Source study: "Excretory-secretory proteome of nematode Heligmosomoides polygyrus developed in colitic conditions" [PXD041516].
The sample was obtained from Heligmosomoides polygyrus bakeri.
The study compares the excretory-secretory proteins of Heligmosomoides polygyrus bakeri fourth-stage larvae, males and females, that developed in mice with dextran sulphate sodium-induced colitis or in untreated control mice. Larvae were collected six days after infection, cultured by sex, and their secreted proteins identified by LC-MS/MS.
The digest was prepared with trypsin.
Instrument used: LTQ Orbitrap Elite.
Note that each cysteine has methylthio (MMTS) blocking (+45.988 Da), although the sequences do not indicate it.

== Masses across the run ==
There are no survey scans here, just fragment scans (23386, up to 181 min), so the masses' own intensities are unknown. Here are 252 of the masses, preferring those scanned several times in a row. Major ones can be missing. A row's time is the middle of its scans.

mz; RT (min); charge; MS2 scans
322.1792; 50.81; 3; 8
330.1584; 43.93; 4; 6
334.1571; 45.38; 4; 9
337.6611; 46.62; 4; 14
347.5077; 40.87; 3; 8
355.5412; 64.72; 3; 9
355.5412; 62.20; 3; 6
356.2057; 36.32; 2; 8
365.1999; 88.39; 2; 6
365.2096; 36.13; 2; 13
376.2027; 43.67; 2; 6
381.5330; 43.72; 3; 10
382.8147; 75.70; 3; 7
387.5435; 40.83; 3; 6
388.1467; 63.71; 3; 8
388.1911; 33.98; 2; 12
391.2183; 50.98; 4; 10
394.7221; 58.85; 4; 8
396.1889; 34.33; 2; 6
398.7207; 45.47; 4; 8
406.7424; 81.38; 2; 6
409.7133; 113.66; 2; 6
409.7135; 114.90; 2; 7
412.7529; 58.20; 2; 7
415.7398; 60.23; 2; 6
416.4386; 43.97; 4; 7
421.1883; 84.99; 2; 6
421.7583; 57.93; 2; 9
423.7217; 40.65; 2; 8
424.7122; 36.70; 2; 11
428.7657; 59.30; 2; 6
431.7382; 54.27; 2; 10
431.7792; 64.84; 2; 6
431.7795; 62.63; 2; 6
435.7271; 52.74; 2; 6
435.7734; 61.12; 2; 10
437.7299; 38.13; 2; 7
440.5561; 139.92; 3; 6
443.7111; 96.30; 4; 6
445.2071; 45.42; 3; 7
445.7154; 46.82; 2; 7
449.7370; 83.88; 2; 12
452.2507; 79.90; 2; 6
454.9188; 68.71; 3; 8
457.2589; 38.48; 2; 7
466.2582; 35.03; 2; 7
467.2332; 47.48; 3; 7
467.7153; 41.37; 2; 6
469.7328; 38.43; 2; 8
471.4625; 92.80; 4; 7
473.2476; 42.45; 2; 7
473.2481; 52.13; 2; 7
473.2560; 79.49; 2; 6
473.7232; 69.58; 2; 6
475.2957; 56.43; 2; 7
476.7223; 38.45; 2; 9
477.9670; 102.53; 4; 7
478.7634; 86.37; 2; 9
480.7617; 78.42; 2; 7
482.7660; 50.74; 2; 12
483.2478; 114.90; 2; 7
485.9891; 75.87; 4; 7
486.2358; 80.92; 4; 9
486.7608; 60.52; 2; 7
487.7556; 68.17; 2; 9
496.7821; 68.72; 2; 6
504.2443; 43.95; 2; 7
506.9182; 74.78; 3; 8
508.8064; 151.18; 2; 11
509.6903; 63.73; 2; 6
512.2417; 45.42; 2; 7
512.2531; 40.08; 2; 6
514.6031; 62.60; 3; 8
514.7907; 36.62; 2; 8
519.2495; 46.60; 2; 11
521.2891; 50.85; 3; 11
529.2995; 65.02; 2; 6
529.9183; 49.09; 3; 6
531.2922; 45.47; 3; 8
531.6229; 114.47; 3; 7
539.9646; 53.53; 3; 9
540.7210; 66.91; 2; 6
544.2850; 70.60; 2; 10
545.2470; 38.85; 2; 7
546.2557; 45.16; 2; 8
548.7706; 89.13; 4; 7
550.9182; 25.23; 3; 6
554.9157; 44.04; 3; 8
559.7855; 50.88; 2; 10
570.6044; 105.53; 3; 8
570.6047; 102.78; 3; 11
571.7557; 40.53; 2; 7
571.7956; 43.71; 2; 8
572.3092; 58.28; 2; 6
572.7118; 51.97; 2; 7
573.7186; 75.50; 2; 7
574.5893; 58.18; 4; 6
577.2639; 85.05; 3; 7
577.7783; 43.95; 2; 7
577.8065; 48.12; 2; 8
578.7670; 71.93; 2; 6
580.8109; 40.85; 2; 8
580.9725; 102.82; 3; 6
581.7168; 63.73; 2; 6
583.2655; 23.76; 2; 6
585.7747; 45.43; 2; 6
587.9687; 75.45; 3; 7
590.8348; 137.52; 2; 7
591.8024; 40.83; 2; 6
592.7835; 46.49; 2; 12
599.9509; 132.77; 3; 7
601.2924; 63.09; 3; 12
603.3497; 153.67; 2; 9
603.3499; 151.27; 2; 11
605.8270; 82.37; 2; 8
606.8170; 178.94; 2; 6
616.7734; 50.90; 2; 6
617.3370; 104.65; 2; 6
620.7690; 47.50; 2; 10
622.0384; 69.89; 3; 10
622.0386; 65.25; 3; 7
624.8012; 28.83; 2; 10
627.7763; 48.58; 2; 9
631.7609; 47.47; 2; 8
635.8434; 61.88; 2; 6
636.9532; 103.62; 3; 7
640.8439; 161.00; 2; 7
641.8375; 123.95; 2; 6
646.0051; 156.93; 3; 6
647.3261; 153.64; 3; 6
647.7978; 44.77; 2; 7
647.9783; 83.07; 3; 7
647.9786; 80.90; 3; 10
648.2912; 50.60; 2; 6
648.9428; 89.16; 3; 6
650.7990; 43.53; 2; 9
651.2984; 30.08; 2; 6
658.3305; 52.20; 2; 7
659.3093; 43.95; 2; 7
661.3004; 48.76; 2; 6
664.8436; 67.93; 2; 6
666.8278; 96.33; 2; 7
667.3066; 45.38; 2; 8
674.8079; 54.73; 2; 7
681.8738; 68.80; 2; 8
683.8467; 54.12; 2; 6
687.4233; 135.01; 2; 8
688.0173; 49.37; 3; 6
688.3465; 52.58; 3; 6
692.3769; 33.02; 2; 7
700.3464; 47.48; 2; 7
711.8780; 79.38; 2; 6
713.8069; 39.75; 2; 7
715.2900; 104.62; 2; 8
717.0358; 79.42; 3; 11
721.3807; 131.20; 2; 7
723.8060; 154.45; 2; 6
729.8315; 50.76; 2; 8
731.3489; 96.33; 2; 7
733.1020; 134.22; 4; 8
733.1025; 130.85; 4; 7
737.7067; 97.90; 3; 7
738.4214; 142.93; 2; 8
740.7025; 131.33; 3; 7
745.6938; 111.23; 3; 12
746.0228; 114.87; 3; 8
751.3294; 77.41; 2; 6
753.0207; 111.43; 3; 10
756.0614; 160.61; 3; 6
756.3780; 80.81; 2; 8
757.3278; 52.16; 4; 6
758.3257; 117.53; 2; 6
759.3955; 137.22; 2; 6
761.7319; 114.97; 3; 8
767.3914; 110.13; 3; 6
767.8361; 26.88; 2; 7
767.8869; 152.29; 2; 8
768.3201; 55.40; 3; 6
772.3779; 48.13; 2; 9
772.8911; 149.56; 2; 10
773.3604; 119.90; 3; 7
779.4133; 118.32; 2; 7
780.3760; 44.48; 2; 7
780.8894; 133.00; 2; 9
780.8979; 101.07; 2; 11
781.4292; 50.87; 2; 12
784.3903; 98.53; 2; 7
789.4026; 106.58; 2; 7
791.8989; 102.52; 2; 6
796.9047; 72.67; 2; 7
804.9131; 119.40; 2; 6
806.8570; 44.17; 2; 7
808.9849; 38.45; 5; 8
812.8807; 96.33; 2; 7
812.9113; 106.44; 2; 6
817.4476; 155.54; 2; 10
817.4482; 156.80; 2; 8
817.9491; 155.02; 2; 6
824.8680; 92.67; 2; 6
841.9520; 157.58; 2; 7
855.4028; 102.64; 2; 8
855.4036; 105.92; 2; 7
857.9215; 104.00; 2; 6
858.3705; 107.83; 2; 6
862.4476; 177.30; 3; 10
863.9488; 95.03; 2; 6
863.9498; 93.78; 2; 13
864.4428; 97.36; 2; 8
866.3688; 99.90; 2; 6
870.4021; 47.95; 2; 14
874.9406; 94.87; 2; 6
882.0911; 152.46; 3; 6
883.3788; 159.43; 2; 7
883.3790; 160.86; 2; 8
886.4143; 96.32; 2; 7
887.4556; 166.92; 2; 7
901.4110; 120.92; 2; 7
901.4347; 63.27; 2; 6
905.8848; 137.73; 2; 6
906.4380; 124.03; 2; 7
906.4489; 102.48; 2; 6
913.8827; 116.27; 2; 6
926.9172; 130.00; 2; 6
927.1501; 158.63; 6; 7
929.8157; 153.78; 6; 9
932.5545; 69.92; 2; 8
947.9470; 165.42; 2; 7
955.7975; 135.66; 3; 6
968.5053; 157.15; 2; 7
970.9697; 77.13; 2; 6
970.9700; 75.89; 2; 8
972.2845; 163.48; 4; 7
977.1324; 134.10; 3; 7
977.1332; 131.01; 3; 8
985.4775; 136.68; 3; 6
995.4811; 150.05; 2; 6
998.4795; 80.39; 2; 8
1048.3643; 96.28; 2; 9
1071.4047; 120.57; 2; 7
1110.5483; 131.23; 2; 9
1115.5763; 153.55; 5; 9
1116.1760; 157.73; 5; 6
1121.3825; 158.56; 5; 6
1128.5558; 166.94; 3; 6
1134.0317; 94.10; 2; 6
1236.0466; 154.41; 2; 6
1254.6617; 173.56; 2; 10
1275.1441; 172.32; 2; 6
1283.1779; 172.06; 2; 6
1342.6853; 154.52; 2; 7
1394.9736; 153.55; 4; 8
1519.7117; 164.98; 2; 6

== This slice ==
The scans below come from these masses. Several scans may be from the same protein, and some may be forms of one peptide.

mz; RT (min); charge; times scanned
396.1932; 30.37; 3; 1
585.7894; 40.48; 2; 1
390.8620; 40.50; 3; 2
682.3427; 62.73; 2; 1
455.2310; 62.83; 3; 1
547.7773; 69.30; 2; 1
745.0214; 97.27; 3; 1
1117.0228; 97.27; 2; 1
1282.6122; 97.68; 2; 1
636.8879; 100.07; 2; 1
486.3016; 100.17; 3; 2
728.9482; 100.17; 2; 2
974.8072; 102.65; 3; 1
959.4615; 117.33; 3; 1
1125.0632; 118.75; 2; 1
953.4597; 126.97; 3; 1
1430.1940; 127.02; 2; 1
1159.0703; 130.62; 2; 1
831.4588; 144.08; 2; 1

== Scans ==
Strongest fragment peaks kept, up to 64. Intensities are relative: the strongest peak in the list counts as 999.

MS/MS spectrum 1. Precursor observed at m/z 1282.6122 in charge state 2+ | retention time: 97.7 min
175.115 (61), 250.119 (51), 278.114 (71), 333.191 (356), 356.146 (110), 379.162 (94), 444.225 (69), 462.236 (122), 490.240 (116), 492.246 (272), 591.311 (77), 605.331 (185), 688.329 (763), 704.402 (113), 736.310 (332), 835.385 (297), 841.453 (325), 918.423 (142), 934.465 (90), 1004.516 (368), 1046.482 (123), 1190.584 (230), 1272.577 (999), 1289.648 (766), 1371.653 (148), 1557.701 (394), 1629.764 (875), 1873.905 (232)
ID: ITNYIVHYGEVPEGATEPEEWK with an M+3 precursor
Conf.: almost certain
Protein: Uncharacterized protein (HPBE_LOCUS16050, A0A3P8BHU0)
Fragment assignments:
1272.577: y11
1289.648: b11
688.329: y5
1557.701: y14
1004.516: b8
333.191: y2
841.453: b7
492.246: b4
1873.905: b17
1190.584: b10
605.331: b5
1371.653: y12
918.423: y7
1046.482: y9
462.236: y3
704.402: b6
356.146: int. EPE
379.162: int. TNY
278.114: int. NY
444.225: y3-H2O
250.119: int. NY-CO

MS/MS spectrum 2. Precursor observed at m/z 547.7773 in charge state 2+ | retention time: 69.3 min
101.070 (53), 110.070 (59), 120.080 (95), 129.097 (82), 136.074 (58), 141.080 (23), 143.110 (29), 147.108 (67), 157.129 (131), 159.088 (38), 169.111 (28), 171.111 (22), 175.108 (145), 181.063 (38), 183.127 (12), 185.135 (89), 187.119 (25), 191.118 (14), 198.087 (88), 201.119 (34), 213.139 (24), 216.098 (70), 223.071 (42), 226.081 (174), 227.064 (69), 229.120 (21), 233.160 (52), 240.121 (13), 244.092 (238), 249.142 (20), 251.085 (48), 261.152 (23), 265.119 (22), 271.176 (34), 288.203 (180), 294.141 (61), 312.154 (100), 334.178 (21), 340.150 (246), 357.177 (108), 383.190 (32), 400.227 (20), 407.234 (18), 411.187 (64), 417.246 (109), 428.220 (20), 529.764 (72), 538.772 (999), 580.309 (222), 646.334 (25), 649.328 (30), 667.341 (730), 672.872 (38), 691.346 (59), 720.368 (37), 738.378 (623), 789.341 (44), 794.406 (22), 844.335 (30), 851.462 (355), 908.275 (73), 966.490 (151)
ID: QDLASYELR
Conf.: almost certain
Protein: Gamma-glutamyltranspeptidase (HPBE_LOCUS16606, A0A3P8BLR6)
Fragment assignments:
538.772: precursor-H2O(2+)
667.341: y5
738.378: y6
851.462: y7
340.150: b3-NH3
244.092: b2
580.309: y4
288.203: y2
226.081: b2-H2O
966.490: y8
417.246: y3
357.177: b3
216.098: a2
227.064: b2-NH3
411.187: b4-NH3
136.074: imm. Y
101.070: a1
789.341: b7-H2O
720.368: y6-H2O
271.176: y2-NH3
649.328: y5-H2O
334.178: y5(2+)
229.120: int. DL

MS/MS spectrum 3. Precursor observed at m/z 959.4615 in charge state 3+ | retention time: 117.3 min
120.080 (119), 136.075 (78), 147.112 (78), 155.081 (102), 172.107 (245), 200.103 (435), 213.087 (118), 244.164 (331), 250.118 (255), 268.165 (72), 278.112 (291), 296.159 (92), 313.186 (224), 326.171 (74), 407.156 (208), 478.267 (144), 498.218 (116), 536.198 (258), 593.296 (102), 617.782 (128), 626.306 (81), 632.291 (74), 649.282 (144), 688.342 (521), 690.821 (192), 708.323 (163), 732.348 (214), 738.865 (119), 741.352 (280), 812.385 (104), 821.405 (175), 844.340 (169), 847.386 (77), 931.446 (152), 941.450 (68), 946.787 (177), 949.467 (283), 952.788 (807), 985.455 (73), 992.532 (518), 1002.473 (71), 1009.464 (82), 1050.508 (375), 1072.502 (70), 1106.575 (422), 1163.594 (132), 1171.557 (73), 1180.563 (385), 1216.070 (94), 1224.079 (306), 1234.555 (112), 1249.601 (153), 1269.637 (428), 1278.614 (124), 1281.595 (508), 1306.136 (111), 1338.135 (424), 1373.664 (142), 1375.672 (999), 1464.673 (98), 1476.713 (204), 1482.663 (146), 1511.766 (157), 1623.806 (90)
ID: QAIDSPM[+15.9949]LHNQFTPDITQIDDSFPK with an M+2 precursor
Conf.: more likely than not
Alternatives: QAIDSP[+15.9949]MLHNQFTPDITQIDDSFPK with an M+2 precursor, less likely
Protein: Gamma-glutamyltranspeptidase (HPBE_LOCUS16606, A0A3P8BLR6)
Fragment assignments, taking the likeliest candidate:
1375.672: y12
952.788: precursor-H2O(3+)
688.342: y12(2+)
1281.595: y22(2+)
200.103: b2
1338.135: y23(2+)
1180.563: y20(2+)
1050.508: y9
244.164: y2
1224.079: y21(2+)
949.467: y8
741.352: b13-H2O(2+)
172.107: a2
313.186: b3
1476.713: y13
690.821: b12-H2O(2+)
821.405: y7
708.323: y6
1249.601: y22-CH4SO(2+)
931.446: y8-H2O
1482.663: b13-NH3
478.267: y4
1373.664: y24(2+)
1163.594: y10
617.782: b11-NH3(2+)
1278.614: y11
120.080: imm. F
738.865: y13(2+)
213.087: int. PD
498.218: b5-NH3
1234.555: b11-NH3
1306.136: y23-CH4SO(2+)
812.385: y14(2+)
593.296: y5
296.159: b3-NH3
1623.806: y14
1009.464: b9
147.112: y1
847.386: b15-H2O(2+)
326.171: int. PDI
1171.557: y20-H2O(2+)

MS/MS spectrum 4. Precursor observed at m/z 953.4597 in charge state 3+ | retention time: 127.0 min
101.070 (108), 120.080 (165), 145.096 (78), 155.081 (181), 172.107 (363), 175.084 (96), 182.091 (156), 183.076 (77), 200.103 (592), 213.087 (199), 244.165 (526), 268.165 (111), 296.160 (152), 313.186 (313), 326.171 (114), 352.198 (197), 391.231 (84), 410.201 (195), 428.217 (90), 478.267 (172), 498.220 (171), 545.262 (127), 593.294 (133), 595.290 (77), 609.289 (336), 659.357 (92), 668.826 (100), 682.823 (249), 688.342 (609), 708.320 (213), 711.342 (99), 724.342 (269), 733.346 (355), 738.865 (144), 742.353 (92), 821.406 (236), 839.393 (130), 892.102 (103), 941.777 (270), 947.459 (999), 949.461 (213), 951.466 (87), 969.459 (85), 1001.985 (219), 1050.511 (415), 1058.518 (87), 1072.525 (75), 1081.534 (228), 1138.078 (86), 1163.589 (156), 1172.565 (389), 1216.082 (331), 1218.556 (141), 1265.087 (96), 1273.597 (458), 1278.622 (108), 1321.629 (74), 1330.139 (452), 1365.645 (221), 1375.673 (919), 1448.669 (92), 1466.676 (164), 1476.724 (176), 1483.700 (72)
ID: QAIDSPMLHNQFTPDITQIDDSFPK
Conf.: almost certain
Protein: Gamma-glutamyltranspeptidase (HPBE_LOCUS16606, A0A3P8BLR6)
Fragment assignments:
947.459: precursor-H2O(3+)
1375.673: y12
688.342: y12(2+)
200.103: b2
244.165: y2
1273.597: y22(2+)
1330.139: y23(2+)
1050.511: y9
1172.565: y20(2+)
172.107: a2
733.346: b13-H2O(2+)
609.289: b11-H2O(2+)
1216.082: y21(2+)
313.186: b3
682.823: b12-H2O(2+)
821.406: y7
1365.645: y24(2+)
1001.985: y17(2+)
949.461: y8
708.320: y6
213.087: int. PD
410.201: b4-H2O
1476.724: y13
478.267: y4
498.220: b5-NH3
120.080: imm. F
1466.676: b13-NH3
182.091: b2-H2O
1163.589: y10
296.160: b3-NH3
738.865: y13(2+)
1218.556: b11-NH3
593.294: y5
839.393: b8-NH3
545.262: b10-H2O(2+)
326.171: int. PDI
1278.622: y11
101.070: a1
1265.087: y22-NH3(2+)
742.353: b13(2+)
428.217: b4
1058.518: y18(2+)
391.231: y3
183.076: b2-NH3
1321.629: y23-NH3(2+)
1483.700: b13

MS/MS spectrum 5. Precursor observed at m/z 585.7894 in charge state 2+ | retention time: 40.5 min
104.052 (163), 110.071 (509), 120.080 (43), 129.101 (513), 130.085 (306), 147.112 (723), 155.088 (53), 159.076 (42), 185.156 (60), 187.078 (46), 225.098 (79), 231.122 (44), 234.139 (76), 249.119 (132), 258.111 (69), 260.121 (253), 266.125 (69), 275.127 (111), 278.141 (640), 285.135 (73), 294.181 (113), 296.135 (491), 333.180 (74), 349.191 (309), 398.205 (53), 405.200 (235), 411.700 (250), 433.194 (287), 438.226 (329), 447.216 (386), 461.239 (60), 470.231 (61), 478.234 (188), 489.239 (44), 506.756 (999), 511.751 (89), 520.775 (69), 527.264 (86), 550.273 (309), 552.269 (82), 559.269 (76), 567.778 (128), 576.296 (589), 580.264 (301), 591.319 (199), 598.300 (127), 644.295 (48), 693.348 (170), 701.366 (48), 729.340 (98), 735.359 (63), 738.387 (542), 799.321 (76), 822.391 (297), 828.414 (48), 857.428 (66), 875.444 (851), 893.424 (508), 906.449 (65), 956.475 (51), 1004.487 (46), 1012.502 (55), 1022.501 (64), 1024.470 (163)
ID: ASHHFIEAMK
Conf.: almost certain
Protein: Gamma-glutamyltranspeptidase (HPBE_LOCUS16606, A0A3P8BLR6)
Fragment assignments:
506.756: y8(2+)
875.444: y7
147.112: y1
738.387: y6
129.101: y1-H2O
110.071: imm. H
893.424: b8
296.135: b3
447.216: b8(2+)
438.226: y7(2+)
550.273: y9(2+)
349.191: y3
130.085: y1-NH3
580.264: b5
822.391: b7
433.194: b4
411.700: b7(2+)
405.200: a4
591.319: y5
478.234: y4
693.348: b6
1024.470: b9
104.052: imm. M
275.127: int. HH
527.264: int. HFIE
552.269: a5
225.098: int. SH
285.135: int. HF
857.428: y7-H2O
461.239: int. FIEA
1012.502: y8
120.080: imm. F
159.076: b2

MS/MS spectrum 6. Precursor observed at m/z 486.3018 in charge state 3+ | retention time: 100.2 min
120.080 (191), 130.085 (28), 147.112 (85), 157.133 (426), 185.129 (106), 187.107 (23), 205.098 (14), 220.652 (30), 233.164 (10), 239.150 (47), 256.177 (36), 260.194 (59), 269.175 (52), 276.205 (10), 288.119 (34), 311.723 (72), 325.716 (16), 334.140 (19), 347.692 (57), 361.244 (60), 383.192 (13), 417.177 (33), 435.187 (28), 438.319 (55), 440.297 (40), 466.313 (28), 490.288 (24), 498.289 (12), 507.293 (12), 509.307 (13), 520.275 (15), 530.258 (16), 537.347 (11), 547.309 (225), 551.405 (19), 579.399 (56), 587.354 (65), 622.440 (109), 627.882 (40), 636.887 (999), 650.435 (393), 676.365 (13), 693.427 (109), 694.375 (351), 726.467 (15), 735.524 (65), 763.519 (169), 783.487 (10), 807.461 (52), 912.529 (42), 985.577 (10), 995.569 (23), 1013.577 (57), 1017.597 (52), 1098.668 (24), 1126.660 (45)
ID: AIVRPIIFGETIK
Conf.: almost certain
Protein: Gamma-glutamyltranspeptidase (HPBE_LOCUS16606, A0A3P8BLR6)
Fragment assignments:
636.887: y11(2+)
157.133: a2
650.435: b6
694.375: y6
547.309: y5
120.080: imm. F
763.519: b7
693.427: y12(2+)
622.440: a6
185.129: b2
147.112: y1
587.354: y10(2+)
735.524: a7
361.244: y3
260.194: y2
347.692: y6(2+)
807.461: y7
1017.597: y9
269.175: b5(2+)
440.297: b4
627.882: y11-H2O(2+)
256.177: int. VR
288.119: int. GET
220.652: b4(2+)
466.313: int. IVRP
130.085: y1-NH3
435.187: int. FGET
490.288: y4
334.140: int. FGE
325.716: b6(2+)
205.098: int. FG
509.307: y9(2+)
676.365: y6-H2O
537.347: b5

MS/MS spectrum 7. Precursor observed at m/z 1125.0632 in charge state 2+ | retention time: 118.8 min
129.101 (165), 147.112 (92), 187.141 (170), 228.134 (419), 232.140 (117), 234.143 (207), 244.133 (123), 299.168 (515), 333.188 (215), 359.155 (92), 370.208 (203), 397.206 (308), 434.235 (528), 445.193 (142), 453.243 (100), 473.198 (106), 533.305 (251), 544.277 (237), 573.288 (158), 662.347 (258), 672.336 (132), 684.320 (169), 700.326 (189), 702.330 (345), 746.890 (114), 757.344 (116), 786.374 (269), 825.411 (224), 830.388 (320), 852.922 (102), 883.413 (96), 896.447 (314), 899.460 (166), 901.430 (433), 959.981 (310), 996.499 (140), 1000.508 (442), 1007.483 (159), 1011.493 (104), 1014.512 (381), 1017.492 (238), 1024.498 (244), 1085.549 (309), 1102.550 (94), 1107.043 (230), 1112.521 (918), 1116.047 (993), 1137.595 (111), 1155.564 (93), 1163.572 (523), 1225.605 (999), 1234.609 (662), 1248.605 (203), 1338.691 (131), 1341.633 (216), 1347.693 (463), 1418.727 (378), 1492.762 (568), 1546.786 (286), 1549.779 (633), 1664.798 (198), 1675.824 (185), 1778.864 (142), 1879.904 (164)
ID: VQAATNDGPGIISEAYEVTTGR
Conf.: highly likely
Protein: Uncharacterized protein (HPBE_LOCUS16050, A0A3P8BHU0)
Fragment assignments:
1225.605: y11
1116.047: precursor-H2O(2+)
1112.521: y10
1549.779: y15
1492.762: y14
434.235: y4
299.168: b3
228.134: b2
896.447: y8
662.347: y6
533.305: y5
1024.498: b11
825.411: y7
333.188: y3
370.208: b4
1664.798: y16
700.326: b7
1879.904: y18
1007.483: b11-NH3
1778.864: y17
1338.691: y12
232.140: y2
757.344: b8
746.890: y14(2+)
1137.595: b12
1011.493: y20(2+)
453.243: b5-H2O

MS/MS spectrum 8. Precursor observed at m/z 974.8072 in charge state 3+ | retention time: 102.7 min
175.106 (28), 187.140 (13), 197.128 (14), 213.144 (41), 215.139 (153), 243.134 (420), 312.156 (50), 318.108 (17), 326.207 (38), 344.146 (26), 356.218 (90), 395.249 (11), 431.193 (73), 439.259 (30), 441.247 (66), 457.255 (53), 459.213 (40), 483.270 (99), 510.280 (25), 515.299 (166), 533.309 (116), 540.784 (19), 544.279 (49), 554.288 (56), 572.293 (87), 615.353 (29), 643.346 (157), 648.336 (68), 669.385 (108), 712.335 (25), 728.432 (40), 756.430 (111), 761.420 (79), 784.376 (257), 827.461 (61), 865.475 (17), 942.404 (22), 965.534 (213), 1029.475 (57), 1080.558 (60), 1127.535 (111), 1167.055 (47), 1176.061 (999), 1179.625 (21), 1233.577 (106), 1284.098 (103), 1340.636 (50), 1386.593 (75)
ID: LEITDPPVSESDTETEVDPAQPIHFR
Conf.: highly likely
Protein: Uncharacterized protein (HPBE_LOCUS16050, A0A3P8BHU0)
Fragment assignments:
1176.061: y21(2+)
243.134: b2
965.534: y8
215.139: a2
1127.535: y20(2+)
669.385: y5
1233.577: y22(2+)
1284.098: y23(2+)
483.270: y8(2+)
356.218: b3
572.293: b5
1080.558: y9
1029.475: y18(2+)
554.288: b5-H2O
312.156: int. VDP
1340.636: y24(2+)
1167.055: y21-H2O(2+)
439.259: b4-H2O
344.146: int. EVD
1179.625: y10
540.784: y9(2+)
865.475: b8
197.128: int. PV

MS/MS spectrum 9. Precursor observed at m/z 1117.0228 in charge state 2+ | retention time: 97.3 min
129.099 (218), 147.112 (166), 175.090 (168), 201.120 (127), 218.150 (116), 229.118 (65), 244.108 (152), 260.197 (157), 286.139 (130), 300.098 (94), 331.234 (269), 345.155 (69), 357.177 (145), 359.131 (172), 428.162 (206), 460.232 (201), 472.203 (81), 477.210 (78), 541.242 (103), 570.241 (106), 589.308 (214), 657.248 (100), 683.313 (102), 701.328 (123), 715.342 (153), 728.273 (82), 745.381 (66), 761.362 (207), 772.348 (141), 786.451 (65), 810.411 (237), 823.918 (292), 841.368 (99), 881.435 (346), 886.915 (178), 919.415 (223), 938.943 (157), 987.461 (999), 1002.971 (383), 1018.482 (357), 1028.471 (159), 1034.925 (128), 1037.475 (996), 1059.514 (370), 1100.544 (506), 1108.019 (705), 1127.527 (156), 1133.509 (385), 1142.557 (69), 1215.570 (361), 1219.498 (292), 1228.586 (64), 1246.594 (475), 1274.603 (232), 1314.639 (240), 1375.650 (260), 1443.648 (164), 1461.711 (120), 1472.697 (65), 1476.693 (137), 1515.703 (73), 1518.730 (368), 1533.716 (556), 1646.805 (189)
ID: DIGADDKGFVDLPEGDEEALK
Conf.: highly likely
Protein: Cathepsin L-like (HPBE_LOCUS21889, A0A183GH66)
Fragment assignments:
987.461: y9
1108.019: precursor-H2O(2+)
1100.544: y10
1246.594: b12
1133.509: b11
1002.971: y19(2+)
1059.514: y20(2+)
1518.730: y14
1215.570: y11
1018.482: b10
881.435: y16(2+)
823.918: y15(2+)
331.234: y3
1314.639: y12
919.415: b9
761.362: y7
147.112: y1
938.943: y17(2+)
260.197: y2
357.177: b4
772.348: b8
286.139: b3
201.120: a2
1461.711: y13
472.203: b5
229.118: b2
1472.697: b14
1228.586: b12-H2O

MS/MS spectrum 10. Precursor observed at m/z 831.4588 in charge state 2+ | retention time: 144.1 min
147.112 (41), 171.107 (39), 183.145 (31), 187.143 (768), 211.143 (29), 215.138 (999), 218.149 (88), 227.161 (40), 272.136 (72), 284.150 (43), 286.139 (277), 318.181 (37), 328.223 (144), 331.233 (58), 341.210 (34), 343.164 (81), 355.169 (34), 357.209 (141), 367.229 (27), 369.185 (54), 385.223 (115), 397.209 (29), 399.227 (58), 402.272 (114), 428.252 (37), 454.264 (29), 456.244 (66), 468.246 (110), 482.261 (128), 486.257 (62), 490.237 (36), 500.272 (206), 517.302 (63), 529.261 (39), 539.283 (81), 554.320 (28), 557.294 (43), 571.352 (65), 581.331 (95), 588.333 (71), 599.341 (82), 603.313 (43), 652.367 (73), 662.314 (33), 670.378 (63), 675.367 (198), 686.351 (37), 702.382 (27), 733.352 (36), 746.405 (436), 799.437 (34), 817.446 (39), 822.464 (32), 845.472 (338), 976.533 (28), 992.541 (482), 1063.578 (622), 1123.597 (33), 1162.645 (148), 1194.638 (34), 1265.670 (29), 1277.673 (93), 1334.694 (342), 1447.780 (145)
ID: TLLGDVAFVASADALAK
Conf.: almost certain
Protein: Gamma-glutamyltranspeptidase (HPBE_LOCUS16606, A0A3P8BLR6)
Fragment assignments:
215.138: b2
187.143: a2
1063.578: y11
992.541: y10
746.405: y8
1334.694: y14
845.472: y9
286.139: int. LGD
500.272: b5
675.367: y7
1162.645: y12
1447.780: y15
328.223: b3
482.261: b5-H2O
402.272: y4
581.331: b6-H2O
1277.673: y13
218.149: y2
599.341: b6
343.164: int. GDVA
652.367: b7-H2O
588.333: y6
670.378: b7
517.302: y5
331.233: y3
399.227: int. LLGD
147.112: y1
817.446: b8
318.181: int. VAF
799.437: b8-H2O

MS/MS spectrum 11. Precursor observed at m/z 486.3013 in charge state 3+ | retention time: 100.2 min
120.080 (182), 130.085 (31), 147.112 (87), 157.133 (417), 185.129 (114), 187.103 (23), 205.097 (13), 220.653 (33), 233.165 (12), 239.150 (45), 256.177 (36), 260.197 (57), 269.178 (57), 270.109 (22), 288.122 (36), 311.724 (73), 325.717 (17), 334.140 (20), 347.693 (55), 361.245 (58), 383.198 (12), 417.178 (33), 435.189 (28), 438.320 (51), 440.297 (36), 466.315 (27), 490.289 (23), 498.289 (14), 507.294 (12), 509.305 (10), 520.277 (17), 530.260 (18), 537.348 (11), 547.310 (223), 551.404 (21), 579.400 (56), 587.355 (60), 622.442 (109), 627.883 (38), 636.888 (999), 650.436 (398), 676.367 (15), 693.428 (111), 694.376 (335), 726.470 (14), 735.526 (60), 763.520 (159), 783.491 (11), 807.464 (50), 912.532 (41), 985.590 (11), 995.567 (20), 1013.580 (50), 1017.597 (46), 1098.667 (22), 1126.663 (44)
The same precursor as scan 6 and at about the same time. The peaks in common include that scan's y6, y6(2+), y7, y9, y9(2+), y10(2+), y11(2+) and y12(2+).
ID: AIVRPIIFGETIK
Conf.: almost certain
Protein: Gamma-glutamyltranspeptidase (HPBE_LOCUS16606, A0A3P8BLR6)
Fragment assignments:
636.888: y11(2+)
157.133: a2
650.436: b6
694.376: y6
547.310: y5
120.080: imm. F
763.520: b7
185.129: b2
693.428: y12(2+)
622.442: a6
147.112: y1
735.526: a7
587.355: y10(2+)
361.245: y3
260.197: y2
269.178: b5(2+)
347.693: y6(2+)
807.464: y7
1017.597: y9
627.883: y11-H2O(2+)
288.122: int. GET
256.177: int. VR
440.297: b4
220.653: b4(2+)
130.085: y1-NH3
435.189: int. FGET
466.315: int. IVRP
490.289: y4
270.109: int. GET-H2O
334.140: int. FGE
325.717: b6(2+)
676.367: y6-H2O
205.097: int. FG
537.348: b5
509.305: y9(2+)

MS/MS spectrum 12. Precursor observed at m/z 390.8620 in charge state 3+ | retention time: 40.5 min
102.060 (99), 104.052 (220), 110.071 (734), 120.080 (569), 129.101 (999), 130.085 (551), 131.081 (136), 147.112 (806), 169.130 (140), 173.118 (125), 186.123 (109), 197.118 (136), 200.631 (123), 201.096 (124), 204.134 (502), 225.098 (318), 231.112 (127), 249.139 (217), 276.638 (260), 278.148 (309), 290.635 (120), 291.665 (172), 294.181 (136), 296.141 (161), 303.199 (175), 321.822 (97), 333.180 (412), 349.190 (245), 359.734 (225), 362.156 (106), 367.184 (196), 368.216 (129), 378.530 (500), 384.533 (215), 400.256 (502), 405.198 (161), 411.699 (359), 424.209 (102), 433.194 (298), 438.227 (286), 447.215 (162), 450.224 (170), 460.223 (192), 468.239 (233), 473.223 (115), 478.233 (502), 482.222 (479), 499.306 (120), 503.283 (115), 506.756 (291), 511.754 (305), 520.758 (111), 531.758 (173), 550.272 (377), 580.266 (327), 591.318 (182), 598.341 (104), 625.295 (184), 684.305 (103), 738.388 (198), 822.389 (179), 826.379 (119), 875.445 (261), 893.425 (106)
Same neutral mass as scan 5, in a different charge state and at about the same time. The peaks in common include that scan's y3, y4, y5, y6, y7, y7(2+), y8(2+) and y9(2+).
ID: ASHHFIEAMK
Conf.: almost certain
Protein: Gamma-glutamyltranspeptidase (HPBE_LOCUS16606, A0A3P8BLR6)
Fragment assignments:
129.101: y1-H2O
147.112: y1
110.071: imm. H
120.080: imm. F
130.085: y1-NH3
478.233: y4
550.272: y9(2+)
411.699: b7(2+)
580.266: b5
225.098: int. SH
433.194: b4
506.756: y8(2+)
438.227: y7(2+)
875.445: y7
349.190: y3
104.052: imm. M
738.388: y6
367.184: y9(3+)
460.223: y4-H2O
591.318: y5
822.389: b7
447.215: b8(2+)
405.198: a4
131.081: a2
290.635: b5(2+)
893.425: b8
362.156: int. SHH

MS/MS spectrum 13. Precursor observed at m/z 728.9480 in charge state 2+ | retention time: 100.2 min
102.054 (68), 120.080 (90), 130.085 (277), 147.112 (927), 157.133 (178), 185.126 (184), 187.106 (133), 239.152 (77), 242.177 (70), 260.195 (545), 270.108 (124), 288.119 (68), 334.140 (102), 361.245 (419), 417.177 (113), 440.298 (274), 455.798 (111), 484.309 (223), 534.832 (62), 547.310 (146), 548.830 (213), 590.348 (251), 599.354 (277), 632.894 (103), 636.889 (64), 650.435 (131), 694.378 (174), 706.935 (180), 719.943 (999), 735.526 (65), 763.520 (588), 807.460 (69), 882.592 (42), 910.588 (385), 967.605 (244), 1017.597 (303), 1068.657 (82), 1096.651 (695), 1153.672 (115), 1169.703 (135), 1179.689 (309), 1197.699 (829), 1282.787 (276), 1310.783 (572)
Same neutral mass as scan 11, at another charge and at about the same time. The peaks in common include scan 11's y1, y2, y3, y5, y6, y7, y9 and y11(2+).
ID: AIVRPIIFGETIK
Conf.: almost certain
Protein: Gamma-glutamyltranspeptidase (HPBE_LOCUS16606, A0A3P8BLR6)
Fragment assignments:
719.943: precursor-H2O(2+)
147.112: y1
1197.699: b11
1096.651: b10
763.520: b7
1310.783: b12
260.195: y2
361.245: y3
910.588: b8
1179.689: b11-H2O
1017.597: y9
130.085: y1-NH3
599.354: b11(2+)
1282.787: a12
440.298: b4
590.348: b11-H2O(2+)
967.605: b9
484.309: b9(2+)
548.830: b10(2+)
185.126: b2
157.133: a2
694.378: y6
547.310: y5
1169.703: a11
650.435: b6
270.108: int. GET-H2O
455.798: b8(2+)
334.140: int. FGE
120.080: imm. F
1068.657: a10
807.460: y7
102.054: imm. E
288.119: int. GET
735.526: a7
636.889: y11(2+)
882.592: a8

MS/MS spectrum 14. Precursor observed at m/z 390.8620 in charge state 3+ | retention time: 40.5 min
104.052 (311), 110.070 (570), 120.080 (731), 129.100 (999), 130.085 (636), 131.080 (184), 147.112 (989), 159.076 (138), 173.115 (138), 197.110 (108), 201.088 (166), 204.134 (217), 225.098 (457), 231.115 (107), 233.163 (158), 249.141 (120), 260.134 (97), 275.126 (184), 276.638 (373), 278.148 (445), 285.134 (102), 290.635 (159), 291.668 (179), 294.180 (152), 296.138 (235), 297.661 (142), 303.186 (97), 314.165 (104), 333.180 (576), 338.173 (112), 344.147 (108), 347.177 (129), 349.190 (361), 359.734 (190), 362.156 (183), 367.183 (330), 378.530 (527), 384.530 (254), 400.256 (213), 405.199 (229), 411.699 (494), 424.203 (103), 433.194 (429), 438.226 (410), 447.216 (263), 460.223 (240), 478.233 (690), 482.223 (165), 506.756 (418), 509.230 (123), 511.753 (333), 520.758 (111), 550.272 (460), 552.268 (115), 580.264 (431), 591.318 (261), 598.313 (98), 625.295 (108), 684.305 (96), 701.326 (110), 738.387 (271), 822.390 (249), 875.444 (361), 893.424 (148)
The same precursor as scan 12 and at about the same time. Shared peaks include scan 12's y4, y5, y6, y7, y7(2+), y8(2+), y9(2+) and y9(3+).
ID: ASHHFIEAMK
Conf.: almost certain
Protein: Gamma-glutamyltranspeptidase (HPBE_LOCUS16606, A0A3P8BLR6)
Fragment assignments:
147.112: y1
120.080: imm. F
478.233: y4
130.085: y1-NH3
110.070: imm. H
411.699: b7(2+)
550.272: y9(2+)
225.098: int. SH
580.264: b5
433.194: b4
506.756: y8(2+)
438.226: y7(2+)
875.444: y7
349.190: y3
367.183: y9(3+)
104.052: imm. M
738.387: y6
447.216: b8(2+)
591.318: y5
822.390: b7
460.223: y4-H2O
296.138: b3
405.199: a4
131.080: a2
275.126: int. HH
362.156: int. SHH
201.088: int. EA
290.635: b5(2+)
893.424: b8
159.076: b2
347.177: b6(2+)
509.230: int. SHHF
552.268: a5
338.173: b6-H2O(2+)
344.147: int. SHH-H2O
285.134: int. HF

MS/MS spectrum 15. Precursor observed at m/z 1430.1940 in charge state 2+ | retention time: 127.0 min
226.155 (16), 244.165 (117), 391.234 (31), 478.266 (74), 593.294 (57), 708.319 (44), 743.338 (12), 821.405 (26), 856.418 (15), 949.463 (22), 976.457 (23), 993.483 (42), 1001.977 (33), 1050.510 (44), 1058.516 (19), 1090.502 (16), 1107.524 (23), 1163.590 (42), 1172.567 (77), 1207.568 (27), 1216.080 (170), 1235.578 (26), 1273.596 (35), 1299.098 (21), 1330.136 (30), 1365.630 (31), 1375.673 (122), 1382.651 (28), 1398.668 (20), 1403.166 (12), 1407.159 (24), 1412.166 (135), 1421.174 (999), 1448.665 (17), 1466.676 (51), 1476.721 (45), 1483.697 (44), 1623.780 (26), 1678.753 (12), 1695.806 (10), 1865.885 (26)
ID: QAIDSPMLHNQFTPDITQIDDSFPK with an M+1 precursor
Conf.: almost certain
Protein: Gamma-glutamyltranspeptidase (HPBE_LOCUS16606, A0A3P8BLR6)
Fragment assignments:
1421.174: precursor-NH3(2+)
1216.080: y21(2+)
1375.673: y12
244.165: y2
1172.567: y20(2+)
478.266: y4
593.294: y5
1466.676: b13-NH3
1476.721: y13
1050.510: y9
1483.697: b13
708.319: y6
1163.590: y10
993.483: b9
1273.596: y22(2+)
1001.977: y17(2+)
391.234: y3
1365.630: b12-NH3
1330.136: y23(2+)
1382.651: b12
1207.568: y21-NH3(2+)
1865.885: y16
1235.578: b11
821.405: y7
1623.780: y14
976.457: b9-NH3
1107.524: b10
949.463: y8
1299.098: b23-H2O(2+)
1058.516: y18(2+)
1090.502: b10-NH3
226.155: y2-H2O
856.418: b8
743.338: b7
1678.753: b15-NH3

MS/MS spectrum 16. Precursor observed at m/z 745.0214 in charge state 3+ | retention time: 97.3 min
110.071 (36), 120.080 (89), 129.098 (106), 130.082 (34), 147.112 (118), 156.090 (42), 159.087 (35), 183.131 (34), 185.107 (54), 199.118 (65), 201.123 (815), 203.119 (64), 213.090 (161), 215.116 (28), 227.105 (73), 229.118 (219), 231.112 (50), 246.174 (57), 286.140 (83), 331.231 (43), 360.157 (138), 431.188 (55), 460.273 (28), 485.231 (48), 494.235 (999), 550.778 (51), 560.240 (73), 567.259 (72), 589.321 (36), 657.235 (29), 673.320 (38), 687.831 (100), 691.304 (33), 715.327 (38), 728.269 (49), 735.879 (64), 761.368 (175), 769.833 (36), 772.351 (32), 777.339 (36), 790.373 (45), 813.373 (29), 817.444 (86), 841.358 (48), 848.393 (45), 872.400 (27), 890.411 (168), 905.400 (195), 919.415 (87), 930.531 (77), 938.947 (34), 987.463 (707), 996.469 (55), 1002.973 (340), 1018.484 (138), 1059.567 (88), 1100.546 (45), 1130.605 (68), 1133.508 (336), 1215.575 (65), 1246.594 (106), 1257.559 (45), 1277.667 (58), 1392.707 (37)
Same neutral mass as scan 9, in a different charge state and at about the same time. Shared peaks include that scan's y1, y3, y7, y9, y10, y11, y17(2+) and y19(2+).
ID: DIGADDKGFVDLPEGDEEALK
Conf.: almost certain
Protein: Cathepsin L-like (HPBE_LOCUS21889, A0A183GH66)
Fragment assignments:
494.235: y9(2+)
201.123: a2
987.463: y9
1002.973: y19(2+)
1133.508: b11
229.118: b2
761.368: y7
890.411: y8
1018.484: b10
147.112: y1
1246.594: b12
120.080: imm. F
919.415: b9
286.140: b3
567.259: b11(2+)
1215.575: y11
550.778: y10(2+)
485.231: y9-H2O(2+)
1100.546: y10
331.231: y3
715.327: b7
589.321: y5
938.947: y17(2+)
772.351: b8
657.235: int. PEGDEE
460.273: y4
872.400: y8-H2O

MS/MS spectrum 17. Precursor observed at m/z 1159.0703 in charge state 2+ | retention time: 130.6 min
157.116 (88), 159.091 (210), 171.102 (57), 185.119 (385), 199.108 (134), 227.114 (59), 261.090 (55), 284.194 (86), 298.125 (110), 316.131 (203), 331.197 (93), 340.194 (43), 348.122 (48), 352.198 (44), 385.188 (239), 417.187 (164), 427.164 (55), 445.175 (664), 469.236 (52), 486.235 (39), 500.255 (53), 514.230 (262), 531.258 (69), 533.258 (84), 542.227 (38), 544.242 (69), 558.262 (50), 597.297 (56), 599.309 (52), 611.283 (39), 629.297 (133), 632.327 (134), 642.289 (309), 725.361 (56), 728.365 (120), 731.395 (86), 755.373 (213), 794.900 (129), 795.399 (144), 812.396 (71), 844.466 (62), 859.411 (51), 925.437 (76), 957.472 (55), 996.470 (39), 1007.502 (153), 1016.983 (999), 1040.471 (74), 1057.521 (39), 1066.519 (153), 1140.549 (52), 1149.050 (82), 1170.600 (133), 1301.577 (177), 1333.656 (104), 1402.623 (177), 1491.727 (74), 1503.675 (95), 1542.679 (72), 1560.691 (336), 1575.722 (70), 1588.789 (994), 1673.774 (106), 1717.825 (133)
ID: IAVPSMEPGTYYYLVVDSPSK with an M+1 precursor
Conf.: highly likely
Protein: Uncharacterized protein (HPBE_LOCUS16050, A0A3P8BHU0)
Fragment assignments:
1016.983: y18(2+)
1588.789: y14
445.175: int. PSME
316.131: int. PSM
1066.519: y19(2+)
795.399: y14(2+) isotope
632.327: y6
1717.825: y15
1170.600: y10
794.900: y14(2+)
728.365: b7
298.125: int. PSM-H2O
1333.656: y11
331.197: y3
284.194: b3
731.395: y7
533.258: y5
1491.727: y13
844.466: y8
859.411: y15(2+)
348.122: int. SME
1057.521: y19-H2O(2+)
542.227: int. PSMEP

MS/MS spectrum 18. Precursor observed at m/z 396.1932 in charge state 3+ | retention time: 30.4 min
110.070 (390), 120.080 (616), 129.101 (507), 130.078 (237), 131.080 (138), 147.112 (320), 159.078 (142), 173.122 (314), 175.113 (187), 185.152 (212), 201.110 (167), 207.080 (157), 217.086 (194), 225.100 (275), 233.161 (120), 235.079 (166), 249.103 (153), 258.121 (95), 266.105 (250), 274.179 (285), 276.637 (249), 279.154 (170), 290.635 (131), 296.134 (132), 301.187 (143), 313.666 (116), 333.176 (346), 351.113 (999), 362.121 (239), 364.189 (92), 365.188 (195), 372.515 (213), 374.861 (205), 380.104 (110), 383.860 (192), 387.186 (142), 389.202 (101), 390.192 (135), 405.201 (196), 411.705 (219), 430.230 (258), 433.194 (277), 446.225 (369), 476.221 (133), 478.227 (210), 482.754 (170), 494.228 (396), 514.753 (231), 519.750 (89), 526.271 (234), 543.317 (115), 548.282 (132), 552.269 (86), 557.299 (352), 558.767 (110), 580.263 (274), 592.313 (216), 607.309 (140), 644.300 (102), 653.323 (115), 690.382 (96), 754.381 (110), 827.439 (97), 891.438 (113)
Relative to scan 5, this peptide measures about 15.99 Da heavier. Recurring here: that scan's b2, b3, b4, b5, b7(2+) and y1. Moved by the same mass: scan 5's y3 to 365.188, y4 to 494.228, y5 to 607.309, y6 to 754.381, y7 to 891.438.
ID: ASHHFIEAM[+15.9949]K
Conf.: almost certain
Protein: Gamma-glutamyltranspeptidase (HPBE_LOCUS16606, A0A3P8BLR6)
Fragment assignments:
120.080: imm. F
129.101: y1-H2O
494.228: y4
110.070: imm. H
446.225: y7(2+)
147.112: y1
433.194: b4
580.263: b5
430.230: y4-CH4SO
514.753: y8(2+)
411.705: b7(2+)
372.515: y9(3+)
374.861: precursor-CH4SO(3+)
405.201: a4
365.188: y3
482.754: y8-CH4SO(2+)
301.187: y3-CH4SO
159.078: b2
607.309: y5
131.080: a2
390.192: precursor-H2O(3+)
476.221: y4-H2O
296.134: b3
290.635: b5(2+)
543.317: y5-CH4SO
891.438: y7
754.381: y6
827.439: y7-CH4SO
690.382: y6-CH4SO
552.269: a5

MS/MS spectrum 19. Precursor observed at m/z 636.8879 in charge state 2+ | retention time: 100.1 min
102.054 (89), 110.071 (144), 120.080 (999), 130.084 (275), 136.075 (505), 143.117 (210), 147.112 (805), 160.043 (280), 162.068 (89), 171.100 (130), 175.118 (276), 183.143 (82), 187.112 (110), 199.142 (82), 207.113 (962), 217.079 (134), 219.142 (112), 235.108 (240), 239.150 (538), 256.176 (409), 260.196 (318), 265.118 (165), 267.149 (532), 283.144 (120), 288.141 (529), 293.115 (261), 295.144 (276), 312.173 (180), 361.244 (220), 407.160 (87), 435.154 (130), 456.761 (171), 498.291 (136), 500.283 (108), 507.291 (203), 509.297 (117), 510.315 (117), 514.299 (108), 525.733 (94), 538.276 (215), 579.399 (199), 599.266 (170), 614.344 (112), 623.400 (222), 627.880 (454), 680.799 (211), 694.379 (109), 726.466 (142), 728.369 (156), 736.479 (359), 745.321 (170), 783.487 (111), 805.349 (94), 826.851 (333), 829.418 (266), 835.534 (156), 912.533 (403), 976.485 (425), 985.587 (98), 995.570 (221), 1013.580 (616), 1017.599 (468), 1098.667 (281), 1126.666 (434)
Relative to scan 13, this peptide measures about 184.12 Da lighter. Recurring here: scan 13's y1, y2, y3, y6 and y9. Moved by the same mass: scan 13's b4 to 256.176 (b2 here), b7 to 579.399 (b5 here), b8 to 726.466 (b6 here), b9 to 783.487 (b7 here), b10 to 912.533 (b8 here).
ID: VRPIIFGETIK
Conf.: almost certain
Protein: Gamma-glutamyltranspeptidase (HPBE_LOCUS16606, A0A3P8BLR6)
Fragment assignments:
120.080: imm. F
147.112: y1
1013.580: b9
239.150: b2-NH3
1017.599: y9
627.880: precursor-H2O(2+)
1126.666: b10
256.176: b2
912.533: b8
260.196: y2
1098.667: a10
130.084: y1-NH3
995.570: b9-H2O
361.244: y3
507.291: b9(2+)
579.399: b5
456.761: b8(2+)
726.466: b6
498.291: b9-H2O(2+)
509.297: y9(2+)
783.487: b7
694.379: y6
985.587: a9
102.054: imm. E

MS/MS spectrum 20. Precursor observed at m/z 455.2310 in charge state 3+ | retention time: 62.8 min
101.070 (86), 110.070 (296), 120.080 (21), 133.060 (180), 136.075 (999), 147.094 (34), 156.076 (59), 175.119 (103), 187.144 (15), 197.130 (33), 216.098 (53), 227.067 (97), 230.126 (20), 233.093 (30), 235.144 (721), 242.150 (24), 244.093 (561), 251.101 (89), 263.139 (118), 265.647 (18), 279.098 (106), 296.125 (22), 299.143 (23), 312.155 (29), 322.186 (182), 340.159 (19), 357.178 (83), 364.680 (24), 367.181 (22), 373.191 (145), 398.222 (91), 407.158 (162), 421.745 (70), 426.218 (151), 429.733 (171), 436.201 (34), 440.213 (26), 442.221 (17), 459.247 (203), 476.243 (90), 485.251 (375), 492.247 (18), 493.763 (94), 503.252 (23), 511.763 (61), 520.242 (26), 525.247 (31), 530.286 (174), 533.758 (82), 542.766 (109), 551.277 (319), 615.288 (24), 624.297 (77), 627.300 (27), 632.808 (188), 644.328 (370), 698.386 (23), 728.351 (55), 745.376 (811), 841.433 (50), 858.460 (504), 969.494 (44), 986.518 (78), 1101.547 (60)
ID: VYDQLTNAHFR
Conf.: almost certain
Protein: Gamma-glutamyltranspeptidase (HPBE_LOCUS16606, A0A3P8BLR6)
Fragment assignments:
136.075: imm. Y
745.376: y6
235.144: a2
244.093: int. DQ
858.460: y7
485.251: y8-NH3(2+)
644.328: y5
551.277: y9(2+)
110.070: imm. H
459.247: y3
632.808: y10(2+)
322.186: y2
530.286: y4
429.733: y7(2+)
407.158: int. YDQ
373.191: y6(2+)
263.139: b2
542.766: y9-NH3(2+)
279.098: int. YD
175.119: y1
493.763: y8(2+)
251.101: int. YD-CO
101.070: imm. Q
357.178: int. DQL
986.518: y8
624.297: y10-NH3(2+)
1101.547: y9
728.351: y6-NH3
216.098: int. TN
841.433: y7-NH3
969.494: y8-NH3
627.300: y5-NH3
520.242: int. YDQL
364.680: y6-NH3(2+)
242.150: int. QL
120.080: imm. F
230.126: y3(2+)
265.647: y4(2+)
442.221: y3-NH3

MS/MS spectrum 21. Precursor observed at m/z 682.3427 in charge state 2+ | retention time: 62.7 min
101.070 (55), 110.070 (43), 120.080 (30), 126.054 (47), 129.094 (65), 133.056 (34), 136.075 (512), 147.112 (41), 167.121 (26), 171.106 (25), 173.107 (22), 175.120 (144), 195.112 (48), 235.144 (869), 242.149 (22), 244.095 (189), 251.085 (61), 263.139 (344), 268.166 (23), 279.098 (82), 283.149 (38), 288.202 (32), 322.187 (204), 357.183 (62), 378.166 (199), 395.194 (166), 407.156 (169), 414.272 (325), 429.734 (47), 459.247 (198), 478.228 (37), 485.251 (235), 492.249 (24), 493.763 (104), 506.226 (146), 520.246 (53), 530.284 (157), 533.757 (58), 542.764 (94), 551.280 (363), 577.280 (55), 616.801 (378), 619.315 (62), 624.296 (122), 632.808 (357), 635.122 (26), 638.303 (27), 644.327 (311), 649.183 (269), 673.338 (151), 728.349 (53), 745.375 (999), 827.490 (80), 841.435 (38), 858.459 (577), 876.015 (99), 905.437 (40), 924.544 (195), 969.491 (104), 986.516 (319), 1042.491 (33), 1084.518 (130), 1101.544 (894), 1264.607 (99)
Same neutral mass as scan 20, at another charge and at about the same time. The peaks in common include that scan's y6, y7, y7(2+), y8, y8(2+), y9, y9(2+) and y10(2+).
ID: VYDQLTNAHFR
Conf.: almost certain
Protein: Gamma-glutamyltranspeptidase (HPBE_LOCUS16606, A0A3P8BLR6)
Fragment assignments:
745.375: y6
1101.544: y9
235.144: a2
858.459: y7
136.075: imm. Y
551.280: y9(2+)
632.808: y10(2+)
263.139: b2
986.516: y8
644.327: y5
485.251: y8-NH3(2+)
322.187: y2
378.166: b3
459.247: y3
244.095: int. DQ
407.156: int. YDQ
530.284: y4
673.338: precursor-H2O(2+)
506.226: b4
175.120: y1
1084.518: y9-NH3
624.296: y10-NH3(2+)
493.763: y8(2+)
969.491: y8-NH3
1264.607: y10
542.764: y9-NH3(2+)
279.098: int. YD
619.315: b5
101.070: imm. Q
728.349: y6-NH3
429.734: y7(2+)
110.070: imm. H
905.437: b8
841.435: y7-NH3
478.228: a4
1042.491: b9
120.080: imm. F
242.149: int. QL

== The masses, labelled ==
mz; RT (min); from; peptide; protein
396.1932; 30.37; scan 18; ASHHFIEAM[+15.9949]K; Gamma-glutamyltranspeptidase (A0A3P8BLR6)
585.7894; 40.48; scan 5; ASHHFIEAMK; Gamma-glutamyltranspeptidase (A0A3P8BLR6)
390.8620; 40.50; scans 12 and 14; ASHHFIEAMK; Gamma-glutamyltranspeptidase (A0A3P8BLR6)
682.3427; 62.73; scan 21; VYDQLTNAHFR; Gamma-glutamyltranspeptidase (A0A3P8BLR6)
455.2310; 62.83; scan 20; VYDQLTNAHFR; Gamma-glutamyltranspeptidase (A0A3P8BLR6)
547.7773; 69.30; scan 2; QDLASYELR; Gamma-glutamyltranspeptidase (A0A3P8BLR6)
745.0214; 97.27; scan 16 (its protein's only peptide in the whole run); DIGADDKGFVDLPEGDEEALK; Cathepsin L-like (A0A183GH66) (rests on one peptide)
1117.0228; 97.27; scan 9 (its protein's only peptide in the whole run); DIGADDKGFVDLPEGDEEALK; Cathepsin L-like (A0A183GH66) (rests on one peptide)
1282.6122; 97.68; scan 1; ITNYIVHYGEVPEGATEPEEWK with an M+3 precursor; Uncharacterized protein (A0A3P8BHU0)
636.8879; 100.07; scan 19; VRPIIFGETIK; Gamma-glutamyltranspeptidase (A0A3P8BLR6)
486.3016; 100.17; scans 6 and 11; AIVRPIIFGETIK; Gamma-glutamyltranspeptidase (A0A3P8BLR6)
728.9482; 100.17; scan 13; AIVRPIIFGETIK; Gamma-glutamyltranspeptidase (A0A3P8BLR6)
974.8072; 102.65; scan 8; LEITDPPVSESDTETEVDPAQPIHFR; Uncharacterized protein (A0A3P8BHU0)
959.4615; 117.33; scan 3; QAIDSPM[+15.9949]LHNQFTPDITQIDDSFPK with an M+2 precursor (site uncertain); Gamma-glutamyltranspeptidase (A0A3P8BLR6)
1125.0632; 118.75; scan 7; VQAATNDGPGIISEAYEVTTGR; Uncharacterized protein (A0A3P8BHU0)
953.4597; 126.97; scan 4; QAIDSPMLHNQFTPDITQIDDSFPK; Gamma-glutamyltranspeptidase (A0A3P8BLR6)
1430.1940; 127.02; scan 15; QAIDSPMLHNQFTPDITQIDDSFPK with an M+1 precursor; Gamma-glutamyltranspeptidase (A0A3P8BLR6)
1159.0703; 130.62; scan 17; IAVPSMEPGTYYYLVVDSPSK with an M+1 precursor; Uncharacterized protein (A0A3P8BHU0)
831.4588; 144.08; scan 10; TLLGDVAFVASADALAK; Gamma-glutamyltranspeptidase (A0A3P8BLR6)

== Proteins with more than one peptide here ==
- Scans 1, 7, 8 and 17: 4 peptides of Uncharacterized protein (HPBE_LOCUS16050, A0A3P8BHU0). These scans cover residues 747-768, 777-802, 1207-1228 and 1863-1883 of its 1909 residues.
- Scans 2, 3, 4, 5, 6, 10, 11, 12, 13, 14, 15, 18, 19, 20 and 21: 7 peptides of Gamma-glutamyltranspeptidase (HPBE_LOCUS16606, A0A3P8BLR6). These scans cover residues 4-23, 65-74, 81-97 and 207-244 of its 295 residues.